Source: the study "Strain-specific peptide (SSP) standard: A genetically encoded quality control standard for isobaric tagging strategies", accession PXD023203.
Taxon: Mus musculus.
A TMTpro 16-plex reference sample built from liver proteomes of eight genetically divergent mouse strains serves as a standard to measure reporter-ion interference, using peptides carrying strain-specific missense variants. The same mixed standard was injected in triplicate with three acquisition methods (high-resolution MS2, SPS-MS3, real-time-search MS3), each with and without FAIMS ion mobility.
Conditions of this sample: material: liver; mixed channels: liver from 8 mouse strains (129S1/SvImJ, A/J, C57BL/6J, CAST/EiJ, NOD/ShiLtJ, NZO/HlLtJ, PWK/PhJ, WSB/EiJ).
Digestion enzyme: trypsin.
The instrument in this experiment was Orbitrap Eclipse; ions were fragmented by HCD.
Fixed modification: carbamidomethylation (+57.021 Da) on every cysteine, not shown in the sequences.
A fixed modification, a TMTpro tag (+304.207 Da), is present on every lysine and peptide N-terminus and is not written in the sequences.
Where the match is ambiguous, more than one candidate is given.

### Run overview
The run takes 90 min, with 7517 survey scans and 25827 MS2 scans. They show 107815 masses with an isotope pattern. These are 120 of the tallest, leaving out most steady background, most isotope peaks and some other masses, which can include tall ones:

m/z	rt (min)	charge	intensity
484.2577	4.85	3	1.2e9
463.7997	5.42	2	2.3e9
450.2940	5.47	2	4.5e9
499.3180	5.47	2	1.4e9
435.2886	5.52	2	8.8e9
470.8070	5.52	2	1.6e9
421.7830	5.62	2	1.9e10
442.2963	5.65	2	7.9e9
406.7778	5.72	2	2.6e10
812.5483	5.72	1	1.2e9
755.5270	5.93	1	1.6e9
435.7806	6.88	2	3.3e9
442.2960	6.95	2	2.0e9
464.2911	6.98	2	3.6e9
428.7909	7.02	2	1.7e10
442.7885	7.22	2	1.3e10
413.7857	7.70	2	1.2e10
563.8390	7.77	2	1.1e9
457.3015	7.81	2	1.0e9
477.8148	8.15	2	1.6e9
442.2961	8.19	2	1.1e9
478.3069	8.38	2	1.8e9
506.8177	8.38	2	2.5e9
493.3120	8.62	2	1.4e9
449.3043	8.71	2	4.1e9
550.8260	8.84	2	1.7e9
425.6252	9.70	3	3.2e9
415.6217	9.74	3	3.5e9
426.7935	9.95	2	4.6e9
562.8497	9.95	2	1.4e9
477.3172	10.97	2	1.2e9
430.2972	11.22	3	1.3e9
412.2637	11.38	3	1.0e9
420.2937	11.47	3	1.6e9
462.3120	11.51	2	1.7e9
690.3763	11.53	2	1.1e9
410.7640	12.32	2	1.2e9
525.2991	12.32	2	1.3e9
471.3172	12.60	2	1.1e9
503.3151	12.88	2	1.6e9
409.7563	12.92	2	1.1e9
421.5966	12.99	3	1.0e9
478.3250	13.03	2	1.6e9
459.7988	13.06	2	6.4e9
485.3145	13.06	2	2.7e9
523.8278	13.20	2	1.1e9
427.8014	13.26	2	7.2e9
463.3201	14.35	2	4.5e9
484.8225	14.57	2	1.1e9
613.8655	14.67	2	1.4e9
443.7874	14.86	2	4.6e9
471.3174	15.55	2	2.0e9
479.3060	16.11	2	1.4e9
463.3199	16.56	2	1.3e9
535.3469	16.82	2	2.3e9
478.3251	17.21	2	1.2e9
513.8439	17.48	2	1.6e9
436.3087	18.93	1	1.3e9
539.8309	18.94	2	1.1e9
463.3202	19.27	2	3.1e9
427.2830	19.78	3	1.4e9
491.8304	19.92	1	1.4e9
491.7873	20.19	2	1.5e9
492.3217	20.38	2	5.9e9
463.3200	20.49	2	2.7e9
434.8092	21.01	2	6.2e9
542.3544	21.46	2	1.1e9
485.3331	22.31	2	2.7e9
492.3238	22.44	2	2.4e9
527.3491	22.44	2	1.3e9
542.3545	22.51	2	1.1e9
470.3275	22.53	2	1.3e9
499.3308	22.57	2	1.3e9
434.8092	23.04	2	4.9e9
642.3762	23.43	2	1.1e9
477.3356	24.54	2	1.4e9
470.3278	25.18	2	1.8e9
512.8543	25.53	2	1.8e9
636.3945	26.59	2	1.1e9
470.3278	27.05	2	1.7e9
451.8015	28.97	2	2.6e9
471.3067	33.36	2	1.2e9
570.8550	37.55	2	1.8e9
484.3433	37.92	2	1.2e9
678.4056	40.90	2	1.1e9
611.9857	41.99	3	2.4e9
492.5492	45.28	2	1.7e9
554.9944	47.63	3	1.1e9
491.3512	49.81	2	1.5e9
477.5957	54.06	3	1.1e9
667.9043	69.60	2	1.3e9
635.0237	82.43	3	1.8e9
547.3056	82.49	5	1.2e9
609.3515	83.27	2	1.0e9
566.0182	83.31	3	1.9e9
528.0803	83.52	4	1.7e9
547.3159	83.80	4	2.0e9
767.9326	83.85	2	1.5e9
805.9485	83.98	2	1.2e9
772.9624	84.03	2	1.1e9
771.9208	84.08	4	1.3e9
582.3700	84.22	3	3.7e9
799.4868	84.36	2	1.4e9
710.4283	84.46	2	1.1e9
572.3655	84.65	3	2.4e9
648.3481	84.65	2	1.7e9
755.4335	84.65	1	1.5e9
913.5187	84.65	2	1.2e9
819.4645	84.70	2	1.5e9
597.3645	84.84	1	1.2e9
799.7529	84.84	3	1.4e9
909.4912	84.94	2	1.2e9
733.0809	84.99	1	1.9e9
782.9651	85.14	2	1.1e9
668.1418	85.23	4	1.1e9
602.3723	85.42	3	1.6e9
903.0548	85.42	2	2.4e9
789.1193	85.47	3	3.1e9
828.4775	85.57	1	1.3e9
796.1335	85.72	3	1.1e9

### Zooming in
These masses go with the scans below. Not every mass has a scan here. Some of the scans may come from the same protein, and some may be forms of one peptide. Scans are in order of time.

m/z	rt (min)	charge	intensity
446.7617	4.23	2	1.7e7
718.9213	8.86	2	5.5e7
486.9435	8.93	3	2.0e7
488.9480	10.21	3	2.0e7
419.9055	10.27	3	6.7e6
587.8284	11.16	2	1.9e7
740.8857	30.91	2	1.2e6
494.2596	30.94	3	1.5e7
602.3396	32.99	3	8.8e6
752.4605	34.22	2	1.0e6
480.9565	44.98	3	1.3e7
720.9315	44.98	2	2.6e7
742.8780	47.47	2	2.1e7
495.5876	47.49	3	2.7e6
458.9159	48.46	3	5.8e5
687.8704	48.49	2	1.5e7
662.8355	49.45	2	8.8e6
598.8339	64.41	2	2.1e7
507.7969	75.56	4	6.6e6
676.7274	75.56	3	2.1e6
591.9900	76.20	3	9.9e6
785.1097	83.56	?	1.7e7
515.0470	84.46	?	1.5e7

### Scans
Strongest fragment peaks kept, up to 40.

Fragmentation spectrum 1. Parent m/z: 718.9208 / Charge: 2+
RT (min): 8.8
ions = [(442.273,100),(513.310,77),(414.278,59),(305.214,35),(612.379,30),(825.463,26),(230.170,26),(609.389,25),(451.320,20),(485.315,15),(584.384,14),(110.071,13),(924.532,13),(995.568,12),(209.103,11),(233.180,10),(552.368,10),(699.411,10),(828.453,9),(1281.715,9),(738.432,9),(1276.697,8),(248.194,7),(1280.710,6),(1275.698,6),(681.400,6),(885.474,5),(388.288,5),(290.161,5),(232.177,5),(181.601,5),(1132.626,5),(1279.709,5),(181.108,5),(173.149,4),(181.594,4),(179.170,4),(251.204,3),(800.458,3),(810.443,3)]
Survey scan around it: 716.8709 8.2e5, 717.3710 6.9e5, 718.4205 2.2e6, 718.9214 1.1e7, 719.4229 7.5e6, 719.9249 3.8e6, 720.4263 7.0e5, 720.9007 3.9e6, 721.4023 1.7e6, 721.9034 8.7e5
Identified fragments: 442.273 [b1]; 513.310 [b2]; 414.278 [a1]; 305.214 [cleaved tag]; 612.379 [b3]; 825.463 [y5]; 609.389 [y3]; 451.320 [y1]; 485.315 [a2]; 584.384 [a3]; 110.071 [H immonium]; 924.532 [y6]; 995.568 [y7]; 552.368 [y2]; 699.411 [b4]; 828.453 [b5]; 738.432 [y4]; 681.400 [b4-H2O]; 885.474 [b6]; 800.458 [a5]; 810.443 [b5-H2O]
Best match: HAVSEGTK [firm, 99%]
Source protein: Histone H2B type 1-C/E/G (H2bc4, Q6ZWY9) (or a close relative)

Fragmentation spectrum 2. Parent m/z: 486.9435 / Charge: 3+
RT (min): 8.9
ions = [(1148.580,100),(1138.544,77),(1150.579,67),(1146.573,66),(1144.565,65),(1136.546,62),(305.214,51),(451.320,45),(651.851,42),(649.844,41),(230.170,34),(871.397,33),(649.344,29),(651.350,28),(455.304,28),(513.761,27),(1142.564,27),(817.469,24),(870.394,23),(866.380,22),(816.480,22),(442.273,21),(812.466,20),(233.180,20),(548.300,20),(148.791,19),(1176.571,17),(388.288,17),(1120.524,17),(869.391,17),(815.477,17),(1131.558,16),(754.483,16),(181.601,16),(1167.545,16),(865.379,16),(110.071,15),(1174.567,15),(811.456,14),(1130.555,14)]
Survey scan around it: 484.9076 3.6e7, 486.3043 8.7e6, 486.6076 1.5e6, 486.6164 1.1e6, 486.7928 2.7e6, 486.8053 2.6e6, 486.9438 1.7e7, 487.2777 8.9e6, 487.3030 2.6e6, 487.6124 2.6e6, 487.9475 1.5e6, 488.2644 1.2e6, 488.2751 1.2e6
Identified fragments: nothing assigned
Best match: unassigned

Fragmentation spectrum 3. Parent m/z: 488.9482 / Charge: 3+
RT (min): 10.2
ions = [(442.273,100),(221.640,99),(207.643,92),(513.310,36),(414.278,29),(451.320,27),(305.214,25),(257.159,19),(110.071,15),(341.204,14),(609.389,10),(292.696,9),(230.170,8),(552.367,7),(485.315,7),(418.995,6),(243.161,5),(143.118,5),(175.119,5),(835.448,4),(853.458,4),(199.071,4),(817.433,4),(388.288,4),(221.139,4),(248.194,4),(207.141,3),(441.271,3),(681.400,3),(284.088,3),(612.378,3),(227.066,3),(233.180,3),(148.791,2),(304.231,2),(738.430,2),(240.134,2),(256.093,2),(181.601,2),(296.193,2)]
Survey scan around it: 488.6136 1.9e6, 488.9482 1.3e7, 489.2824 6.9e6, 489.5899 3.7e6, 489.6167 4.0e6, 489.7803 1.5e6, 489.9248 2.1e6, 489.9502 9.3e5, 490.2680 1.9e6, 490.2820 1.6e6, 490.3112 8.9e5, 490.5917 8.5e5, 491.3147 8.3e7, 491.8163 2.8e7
Against scan 1, the neutral mass is about 28.00 Da heavier. The peaks in common include scan 1's b1, b2, b3, y1, y2, y3 and y4. Moved by the same mass: that scan's y5 to 853.458.
Identified fragments: 442.273 [b1]; 221.640 [b1²⁺]; 513.310 [b2]; 414.278 [a1]; 451.320 [y1]; 305.214 [cleaved tag]; 257.159 [b2²⁺]; 110.071 [H immonium]; 609.389 [y3]; 552.367 [y2]; 485.315 [a2]; 835.448 [y5-H2O]; 853.458 [y5]; 612.378 [b3]; 738.430 [y4]; 296.193 [y3-H2O²⁺]
Best match: HAVS[Formyl]EGTK [good, 90%]
Source protein: Histone H2B type 1-C/E/G (H2bc4, Q6ZWY9) (or a close relative)

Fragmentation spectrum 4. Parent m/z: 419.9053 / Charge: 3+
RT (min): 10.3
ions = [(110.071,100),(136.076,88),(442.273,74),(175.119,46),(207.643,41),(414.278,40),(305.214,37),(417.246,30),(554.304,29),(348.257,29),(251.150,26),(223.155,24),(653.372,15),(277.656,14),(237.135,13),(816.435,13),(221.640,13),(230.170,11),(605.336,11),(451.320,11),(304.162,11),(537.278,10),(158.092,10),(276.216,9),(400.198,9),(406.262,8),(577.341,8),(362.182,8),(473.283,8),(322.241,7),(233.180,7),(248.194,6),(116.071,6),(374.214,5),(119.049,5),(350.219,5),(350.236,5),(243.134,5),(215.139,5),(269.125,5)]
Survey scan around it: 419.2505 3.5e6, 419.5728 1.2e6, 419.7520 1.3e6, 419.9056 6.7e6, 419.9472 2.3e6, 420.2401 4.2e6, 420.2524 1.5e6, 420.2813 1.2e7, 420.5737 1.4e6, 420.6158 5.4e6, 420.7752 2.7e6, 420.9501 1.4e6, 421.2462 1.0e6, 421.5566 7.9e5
Identified fragments: 110.071 [H immonium]; 136.076 [Y immonium]; 442.273 [b1]; 175.119 [y1]; 414.278 [a1]; 305.214 [cleaved tag]; 417.246 [y3]; 554.304 [y4]; 251.150 [internal HL]; 223.155 [internal HL-CO]; 653.372 [y5]; 277.656 [y4²⁺]; 237.135 [internal VH]; 816.435 [y6]; 221.640 [b1²⁺]; 605.336 [b2]; 304.162 [y2]; 537.278 [y4-NH3]; 158.092 [y1-NH3]; 400.198 [internal YVH]; 577.341 [a2]; 350.219 [internal VHL]; 243.134 [internal LE]; 215.139 [internal LE-CO]
Best match: HYVHLER [firm, 99%]
Source protein: Glycogen debranching enzyme (Agl, F8VPN4)

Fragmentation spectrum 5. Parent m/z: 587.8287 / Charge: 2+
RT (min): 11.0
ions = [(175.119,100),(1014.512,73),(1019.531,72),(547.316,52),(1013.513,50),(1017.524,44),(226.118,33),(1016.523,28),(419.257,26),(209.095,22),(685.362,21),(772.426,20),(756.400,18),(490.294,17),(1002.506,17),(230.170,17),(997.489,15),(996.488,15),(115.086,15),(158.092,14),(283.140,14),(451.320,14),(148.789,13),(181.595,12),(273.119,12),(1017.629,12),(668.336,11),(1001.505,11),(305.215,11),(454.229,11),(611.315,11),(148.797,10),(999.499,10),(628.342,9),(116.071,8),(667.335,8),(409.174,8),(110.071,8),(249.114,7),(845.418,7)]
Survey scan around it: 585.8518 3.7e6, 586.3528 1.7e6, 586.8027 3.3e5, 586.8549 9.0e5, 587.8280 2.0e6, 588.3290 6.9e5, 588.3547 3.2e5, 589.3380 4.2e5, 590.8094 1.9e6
Identified fragments: 175.119 [y1]; 547.316 [b3]; 226.118 [internal AGP]; 419.257 [b1]; 685.362 [y6]; 772.426 [b5]; 756.400 [y7]; 490.294 [b2]; 158.092 [y1-NH3]; 283.140 [internal GPQ]; 273.119 [y2-NH3]; 668.336 [y6-NH3]; 305.215 [cleaved tag]; 454.229 [internal PQID]; 611.315 [y5-NH3]; 628.342 [y5]
Best match: NAGPQIDR [firm, 99%]
Source protein: Glycogen debranching enzyme (Agl, F8VPN4)

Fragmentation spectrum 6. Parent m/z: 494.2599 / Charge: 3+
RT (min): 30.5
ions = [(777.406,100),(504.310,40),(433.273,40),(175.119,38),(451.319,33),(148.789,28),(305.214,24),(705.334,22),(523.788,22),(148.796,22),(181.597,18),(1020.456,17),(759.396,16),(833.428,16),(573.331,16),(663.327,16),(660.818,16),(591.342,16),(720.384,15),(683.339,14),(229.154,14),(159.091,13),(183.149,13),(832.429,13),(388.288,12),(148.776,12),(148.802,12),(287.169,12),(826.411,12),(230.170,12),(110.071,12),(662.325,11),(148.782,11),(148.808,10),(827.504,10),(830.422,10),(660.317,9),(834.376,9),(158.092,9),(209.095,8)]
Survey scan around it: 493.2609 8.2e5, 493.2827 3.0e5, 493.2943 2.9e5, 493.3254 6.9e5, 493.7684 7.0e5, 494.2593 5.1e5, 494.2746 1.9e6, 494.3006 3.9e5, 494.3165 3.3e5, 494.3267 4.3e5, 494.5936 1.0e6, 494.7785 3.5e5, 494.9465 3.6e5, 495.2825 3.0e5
Identified fragments: 175.119 [y1]; 305.214 [cleaved tag]; 705.334 [y6]; 523.788 [b6²⁺]; 1020.456 [y8]; 159.091 [W immonium]; 834.376 [y7]; 158.092 [y1-NH3]
Best match: RWEGVNMER [firm, 99%]
Source protein: Electron transfer flavoprotein-ubiquinone oxidoreductase, mitochondrial (Etfdh, Q921G7)

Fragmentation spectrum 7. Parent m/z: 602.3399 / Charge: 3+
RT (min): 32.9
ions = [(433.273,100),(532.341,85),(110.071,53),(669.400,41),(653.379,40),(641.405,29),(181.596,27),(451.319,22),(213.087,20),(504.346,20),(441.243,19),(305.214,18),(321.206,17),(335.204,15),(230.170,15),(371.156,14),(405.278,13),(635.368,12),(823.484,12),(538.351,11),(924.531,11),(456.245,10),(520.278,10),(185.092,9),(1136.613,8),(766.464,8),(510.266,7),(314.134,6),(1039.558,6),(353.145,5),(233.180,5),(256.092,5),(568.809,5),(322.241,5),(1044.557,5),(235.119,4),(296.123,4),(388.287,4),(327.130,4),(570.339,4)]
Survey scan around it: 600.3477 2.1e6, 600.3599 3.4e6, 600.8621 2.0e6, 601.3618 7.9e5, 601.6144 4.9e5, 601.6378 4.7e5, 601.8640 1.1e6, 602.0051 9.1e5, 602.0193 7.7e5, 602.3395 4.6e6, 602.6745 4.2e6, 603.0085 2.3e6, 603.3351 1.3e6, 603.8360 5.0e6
Identified fragments: 433.273 [b1]; 532.341 [b2]; 110.071 [H immonium]; 669.400 [b3]; 653.379 [y3]; 641.405 [a3]; 451.319 [y1]; 213.087 [internal PD]; 504.346 [a2]; 441.243 [b5²⁺]; 305.214 [cleaved tag]; 335.204 [b3²⁺]; 371.156 [internal PDTG]; 405.278 [a1]; 635.368 [y3-H2O]; 823.484 [y5]; 538.351 [y2]; 924.531 [y6]; 520.278 [b7²⁺]; 185.092 [internal PD-CO]; 1136.613 [y8]; 314.134 [internal PDT]; 1039.558 [b7]; 568.809 [y8²⁺]; 235.119 [internal HP]; 296.123 [internal PDT-H2O]
Best match: QVHPDTGIS[Formyl]SK [good, 85%]
Source protein: Histone H2B type 1-C/E/G (H2bc4, Q6ZWY9) (or a close relative)

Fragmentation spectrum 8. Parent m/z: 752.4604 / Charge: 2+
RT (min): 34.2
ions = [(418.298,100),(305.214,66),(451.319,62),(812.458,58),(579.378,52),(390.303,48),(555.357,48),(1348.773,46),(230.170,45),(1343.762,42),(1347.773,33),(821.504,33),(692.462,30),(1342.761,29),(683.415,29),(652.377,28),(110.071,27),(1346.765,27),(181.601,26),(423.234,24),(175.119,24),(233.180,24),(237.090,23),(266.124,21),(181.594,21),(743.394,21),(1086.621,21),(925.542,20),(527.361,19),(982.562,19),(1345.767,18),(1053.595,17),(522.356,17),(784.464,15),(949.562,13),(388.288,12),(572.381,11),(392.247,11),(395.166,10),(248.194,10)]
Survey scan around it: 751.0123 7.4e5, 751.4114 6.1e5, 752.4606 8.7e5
Identified fragments: 418.298 [b1]; 305.214 [cleaved tag]; 451.319 [y1]; 812.458 [b4]; 579.378 [y3]; 390.303 [a1]; 555.357 [b2]; 821.504 [y5]; 692.462 [y4]; 683.415 [b3]; 110.071 [H immonium]; 266.124 [internal HQ]; 1086.621 [y7]; 925.542 [b5]; 527.361 [a2]; 982.562 [b6]; 1053.595 [b7]; 522.356 [y2]; 784.464 [a4]; 949.562 [y6]; 395.166 [internal HQE]
Best match: LHQELGAK [firm, 99%]
Source protein: Glycogen debranching enzyme (Agl, F8VPN4)

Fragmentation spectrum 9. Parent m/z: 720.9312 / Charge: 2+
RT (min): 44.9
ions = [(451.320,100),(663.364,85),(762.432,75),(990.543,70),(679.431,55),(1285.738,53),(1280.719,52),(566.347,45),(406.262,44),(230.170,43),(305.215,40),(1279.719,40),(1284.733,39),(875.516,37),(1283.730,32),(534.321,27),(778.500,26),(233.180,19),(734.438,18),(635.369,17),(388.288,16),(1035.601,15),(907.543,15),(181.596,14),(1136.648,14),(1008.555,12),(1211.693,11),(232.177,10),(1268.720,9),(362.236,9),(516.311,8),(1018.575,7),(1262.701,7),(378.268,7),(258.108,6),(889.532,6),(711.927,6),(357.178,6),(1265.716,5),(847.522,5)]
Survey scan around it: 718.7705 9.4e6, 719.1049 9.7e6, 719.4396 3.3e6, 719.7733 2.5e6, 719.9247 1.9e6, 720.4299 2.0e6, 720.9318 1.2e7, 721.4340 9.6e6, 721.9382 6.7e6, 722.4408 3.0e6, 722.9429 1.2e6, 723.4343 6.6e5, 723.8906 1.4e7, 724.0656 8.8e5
Identified fragments: 451.320 [y1]; 663.364 [b3]; 762.432 [b4]; 990.543 [b6]; 679.431 [y3]; 566.347 [y2]; 406.262 [b1]; 305.215 [cleaved tag]; 875.516 [b5]; 534.321 [b2]; 778.500 [y4]; 734.438 [a4]; 635.369 [a3]; 1035.601 [y6]; 907.543 [y5]; 516.311 [b2-H2O]; 1018.575 [y6-NH3]; 378.268 [a1]; 258.108 [internal QE]; 889.532 [y5-H2O]; 711.927 [p-H2O²⁺]; 357.178 [internal QEV]; 847.522 [a5]
Best match: TQEVLDK [firm, 99%]
Source protein: Long-chain-fatty-acid--CoA ligase 5 (Acsl5, Q8JZR0)

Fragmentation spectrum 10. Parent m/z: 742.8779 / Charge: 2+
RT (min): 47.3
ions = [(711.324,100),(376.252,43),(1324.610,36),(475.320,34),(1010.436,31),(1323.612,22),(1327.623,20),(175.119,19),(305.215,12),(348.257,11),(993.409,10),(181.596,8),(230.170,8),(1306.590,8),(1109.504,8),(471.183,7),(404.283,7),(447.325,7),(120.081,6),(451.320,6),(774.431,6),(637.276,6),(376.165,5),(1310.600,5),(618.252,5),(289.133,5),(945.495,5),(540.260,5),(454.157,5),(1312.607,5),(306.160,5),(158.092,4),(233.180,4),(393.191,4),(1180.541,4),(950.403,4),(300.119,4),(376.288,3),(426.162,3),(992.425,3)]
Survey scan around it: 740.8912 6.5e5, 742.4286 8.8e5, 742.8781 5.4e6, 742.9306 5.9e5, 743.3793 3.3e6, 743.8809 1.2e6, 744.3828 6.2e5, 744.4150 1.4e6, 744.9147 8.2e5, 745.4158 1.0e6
Identified fragments: 711.324 [y6]; 376.252 [b1]; 475.320 [b2]; 1010.436 [y9]; 175.119 [y1]; 305.215 [cleaved tag]; 348.257 [a1]; 993.409 [y9-NH3]; 1109.504 [y10]; 471.183 [internal PSDGN]; 447.325 [a2]; 120.081 [F immonium]; 774.431 [b5]; 637.276 [y5-NH3]; 376.165 [y3-NH3]; 618.252 [internal PSDGNF]; 289.133 [y2-NH3]; 945.495 [b7]; 540.260 [y4]; 306.160 [y2]; 158.092 [y1-NH3]; 393.191 [y3]; 300.119 [internal PSD]; 992.425 [y9-H2O]
Best match: AVPSDGNFSMR [firm, 99%]
Source protein: Aromatic-L-amino-acid decarboxylase (Ddc, O88533)

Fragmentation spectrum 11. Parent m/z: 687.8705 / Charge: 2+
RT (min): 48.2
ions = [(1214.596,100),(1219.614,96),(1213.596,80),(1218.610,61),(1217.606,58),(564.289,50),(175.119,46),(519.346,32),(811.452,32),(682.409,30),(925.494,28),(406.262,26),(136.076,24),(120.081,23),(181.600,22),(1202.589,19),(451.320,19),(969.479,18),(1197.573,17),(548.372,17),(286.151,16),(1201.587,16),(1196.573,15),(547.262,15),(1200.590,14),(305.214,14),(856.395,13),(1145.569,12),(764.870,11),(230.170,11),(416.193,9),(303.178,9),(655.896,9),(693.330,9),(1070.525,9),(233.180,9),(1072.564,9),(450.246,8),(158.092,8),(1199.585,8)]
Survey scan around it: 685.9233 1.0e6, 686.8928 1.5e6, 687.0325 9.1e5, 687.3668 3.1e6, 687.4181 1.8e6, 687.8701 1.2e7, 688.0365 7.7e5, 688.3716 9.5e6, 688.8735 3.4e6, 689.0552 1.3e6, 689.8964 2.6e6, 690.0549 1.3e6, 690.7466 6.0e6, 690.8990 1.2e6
Identified fragments: 564.289 [y4]; 175.119 [y1]; 519.346 [b2]; 811.452 [b4]; 682.409 [b3]; 925.494 [b5]; 406.262 [b1]; 136.076 [Y immonium]; 120.081 [F immonium]; 969.479 [y7]; 286.151 [y2-NH3]; 547.262 [y4-NH3]; 305.214 [cleaved tag]; 856.395 [y6]; 303.178 [y2]; 693.330 [y5]; 1072.564 [b6]; 450.246 [y3]; 158.092 [y1-NH3]
Best match: TLYENFQR [firm, 99%]
Source protein: Long-chain-fatty-acid--CoA ligase 5 (Acsl5, Q8JZR0)

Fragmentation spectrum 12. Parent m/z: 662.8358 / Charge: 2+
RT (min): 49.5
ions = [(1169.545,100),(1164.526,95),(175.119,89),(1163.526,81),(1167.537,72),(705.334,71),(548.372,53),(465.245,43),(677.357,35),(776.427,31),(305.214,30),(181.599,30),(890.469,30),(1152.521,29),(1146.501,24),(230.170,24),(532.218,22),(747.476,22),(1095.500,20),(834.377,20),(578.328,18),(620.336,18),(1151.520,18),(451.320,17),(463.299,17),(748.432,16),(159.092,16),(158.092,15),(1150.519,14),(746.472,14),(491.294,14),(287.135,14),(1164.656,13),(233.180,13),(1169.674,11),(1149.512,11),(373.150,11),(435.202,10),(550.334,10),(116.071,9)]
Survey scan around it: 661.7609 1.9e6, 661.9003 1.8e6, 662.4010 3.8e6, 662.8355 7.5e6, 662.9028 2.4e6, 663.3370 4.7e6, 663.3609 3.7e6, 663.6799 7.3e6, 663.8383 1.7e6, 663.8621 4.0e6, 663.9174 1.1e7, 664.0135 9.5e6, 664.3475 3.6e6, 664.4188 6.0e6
Against scan 6, this peptide measures about 156.10 Da lighter. Recurring here: that scan's y1, y6 and y7.
Identified fragments: 175.119 [y1]; 705.334 [y6]; 677.357 [b3]; 776.427 [b4]; 305.214 [cleaved tag]; 890.469 [b5]; 532.218 [y4-NH3]; 834.377 [y7]; 620.336 [b2]; 463.299 [a1]; 748.432 [a4]; 159.092 [W immonium]; 158.092 [y1-NH3]; 491.294 [b1]; 287.135 [y2-NH3]; 435.202 [y3]
Best match: WEGVNMER [firm, 99%]
Source protein: Electron transfer flavoprotein-ubiquinone oxidoreductase, mitochondrial (Etfdh, Q921G7)

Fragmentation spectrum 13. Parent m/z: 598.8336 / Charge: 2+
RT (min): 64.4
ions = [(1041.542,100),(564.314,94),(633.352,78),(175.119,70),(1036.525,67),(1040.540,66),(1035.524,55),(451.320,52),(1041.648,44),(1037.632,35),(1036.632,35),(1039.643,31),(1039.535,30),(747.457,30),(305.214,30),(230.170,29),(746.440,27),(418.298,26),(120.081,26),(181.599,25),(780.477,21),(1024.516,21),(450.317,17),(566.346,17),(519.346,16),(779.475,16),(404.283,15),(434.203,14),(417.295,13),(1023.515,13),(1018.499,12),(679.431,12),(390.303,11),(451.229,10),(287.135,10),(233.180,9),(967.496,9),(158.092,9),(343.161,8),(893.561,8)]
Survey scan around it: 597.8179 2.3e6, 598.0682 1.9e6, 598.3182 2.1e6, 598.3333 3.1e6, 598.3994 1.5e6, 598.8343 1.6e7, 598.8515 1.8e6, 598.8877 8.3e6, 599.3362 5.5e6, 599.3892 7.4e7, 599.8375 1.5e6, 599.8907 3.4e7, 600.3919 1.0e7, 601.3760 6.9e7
Identified fragments: 564.314 [y4]; 633.352 [b3]; 175.119 [y1]; 305.214 [cleaved tag]; 746.440 [b4]; 120.081 [F immonium]; 404.283 [b1]; 434.203 [y3-NH3]; 451.229 [y3]; 287.135 [y2-NH3]; 158.092 [y1-NH3]; 343.161 [internal NDI]
Best match: VNDIFER [good, 95%]
Source protein: Histone H2B type 1-C/E/G (H2bc4, Q6ZWY9) (or a close relative)

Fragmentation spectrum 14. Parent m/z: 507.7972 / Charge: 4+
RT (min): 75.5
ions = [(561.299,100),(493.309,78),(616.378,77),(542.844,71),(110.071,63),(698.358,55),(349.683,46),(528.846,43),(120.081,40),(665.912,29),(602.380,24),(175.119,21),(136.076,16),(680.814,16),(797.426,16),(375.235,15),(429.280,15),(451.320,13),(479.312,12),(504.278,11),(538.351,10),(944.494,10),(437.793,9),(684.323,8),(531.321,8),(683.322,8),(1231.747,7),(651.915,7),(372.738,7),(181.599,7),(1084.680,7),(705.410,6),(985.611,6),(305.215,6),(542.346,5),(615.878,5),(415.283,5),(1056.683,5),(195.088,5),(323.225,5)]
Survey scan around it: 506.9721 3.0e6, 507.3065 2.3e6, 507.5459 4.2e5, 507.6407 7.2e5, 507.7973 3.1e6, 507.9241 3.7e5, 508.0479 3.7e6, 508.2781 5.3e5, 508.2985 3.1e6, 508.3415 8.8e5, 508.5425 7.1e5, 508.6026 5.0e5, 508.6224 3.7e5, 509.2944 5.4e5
Identified fragments: 561.299 [y5]; 493.309 [b6²⁺]; 616.378 [b8²⁺]; 542.844 [b7²⁺]; 110.071 [H immonium]; 698.358 [y6]; 349.683 [y6²⁺]; 120.081 [F immonium]; 665.912 [b9²⁺]; 175.119 [y1]; 797.426 [y7]; 375.235 [y3]; 429.280 [b5²⁺]; 504.278 [y4]; 944.494 [y8]; 531.321 [b2-NH3]; 1231.747 [b8]; 372.738 [b4²⁺]; 1084.680 [b7]; 985.611 [b6]; 305.215 [cleaved tag]; 1056.683 [a7]; 195.088 [internal HG]
Best match: SRPVLQVFVHGESLR [firm, 99%]
Source protein: Long-chain-fatty-acid--CoA ligase 5 (Acsl5, Q8JZR0)

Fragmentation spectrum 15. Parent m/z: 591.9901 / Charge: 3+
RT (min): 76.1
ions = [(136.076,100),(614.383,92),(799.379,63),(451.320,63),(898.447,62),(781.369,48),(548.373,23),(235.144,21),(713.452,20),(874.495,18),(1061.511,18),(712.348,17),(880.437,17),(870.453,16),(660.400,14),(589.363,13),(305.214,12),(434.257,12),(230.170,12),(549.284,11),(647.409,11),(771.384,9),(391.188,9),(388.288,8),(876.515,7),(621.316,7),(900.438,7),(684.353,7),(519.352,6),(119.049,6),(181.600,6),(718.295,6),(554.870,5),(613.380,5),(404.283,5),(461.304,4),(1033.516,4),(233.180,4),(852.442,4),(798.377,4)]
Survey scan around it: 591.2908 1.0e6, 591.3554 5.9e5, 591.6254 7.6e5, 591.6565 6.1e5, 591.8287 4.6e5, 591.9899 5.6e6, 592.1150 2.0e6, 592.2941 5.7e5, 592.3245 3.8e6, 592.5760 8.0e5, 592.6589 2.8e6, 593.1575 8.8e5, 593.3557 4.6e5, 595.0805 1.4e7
Identified fragments: 136.076 [Y immonium]; 614.383 [y2]; 799.379 [b4]; 451.320 [y1]; 898.447 [b5]; 781.369 [b4-H2O]; 713.452 [y3]; 1061.511 [b6]; 712.348 [b3]; 880.437 [b5-H2O]; 870.453 [a5]; 305.214 [cleaved tag]; 434.257 [b1]; 549.284 [b2]; 771.384 [a4]; 876.515 [y4]; 684.353 [a3]; 1033.516 [a6]
Best match: ES[Formyl]YSVYVYK [good, 90%]
Source protein: Histone H2B type 1-C/E/G (H2bc4, Q6ZWY9) (or a close relative)

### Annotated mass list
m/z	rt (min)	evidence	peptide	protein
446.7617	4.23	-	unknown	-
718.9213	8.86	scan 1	HAVSEGTK	H2bc4 (or a close relative)
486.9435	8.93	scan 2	unknown	-
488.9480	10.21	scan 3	HAVS[Formyl]EGTK	H2bc4 (or a close relative)
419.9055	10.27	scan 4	HYVHLER	Agl
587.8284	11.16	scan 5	NAGPQIDR	Agl
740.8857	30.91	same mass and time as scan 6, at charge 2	RWEGVNMER	Etfdh
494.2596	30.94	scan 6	RWEGVNMER	Etfdh
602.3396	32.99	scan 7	QVHPDTGIS[Formyl]SK	H2bc4 (or a close relative)
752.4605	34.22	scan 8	LHQELGAK	Agl
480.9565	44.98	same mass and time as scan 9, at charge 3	TQEVLDK	Acsl5
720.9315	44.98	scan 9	TQEVLDK	Acsl5
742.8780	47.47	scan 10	AVPSDGNFSMR	Ddc
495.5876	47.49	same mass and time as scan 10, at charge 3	AVPSDGNFSMR	Ddc
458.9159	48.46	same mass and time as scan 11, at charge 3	TLYENFQR	Acsl5
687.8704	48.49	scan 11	TLYENFQR	Acsl5
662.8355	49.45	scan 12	WEGVNMER	Etfdh
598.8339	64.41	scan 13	VNDIFER	H2bc4 (or a close relative)
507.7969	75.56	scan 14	SRPVLQVFVHGESLR	Acsl5
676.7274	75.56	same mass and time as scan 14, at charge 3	SRPVLQVFVHGESLR	Acsl5
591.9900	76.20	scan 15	ES[Formyl]YSVYVYK	H2bc4 (or a close relative)
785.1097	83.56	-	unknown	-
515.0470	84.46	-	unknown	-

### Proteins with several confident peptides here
- Scans 1, 3, 7, 13 and 15: 4 peptides of Histone H2B type 1-C/E/G (H2bc4, Q6ZWY9). These scans cover residues 36-44, 48-58, 67-73 and 110-117 of its 126 residues. Each could also come from a close relative.
- Scans 4, 5 and 8: 3 peptides of Glycogen debranching enzyme (Agl, F8VPN4). These scans cover residues 708-715, 1221-1228 and 1488-1494 of its 1532 residues.
- Scans 6 and 12: 2 peptides of Electron transfer flavoprotein-ubiquinone oxidoreductase, mitochondrial (Etfdh, Q921G7). These scans cover residues 55-63 of its 616 residues.
- Scans 9, 11 and 14: 3 peptides of Long-chain-fatty-acid--CoA ligase 5 (Acsl5, Q8JZR0). These scans cover residues 76-83, 511-517 and 565-579 of its 683 residues.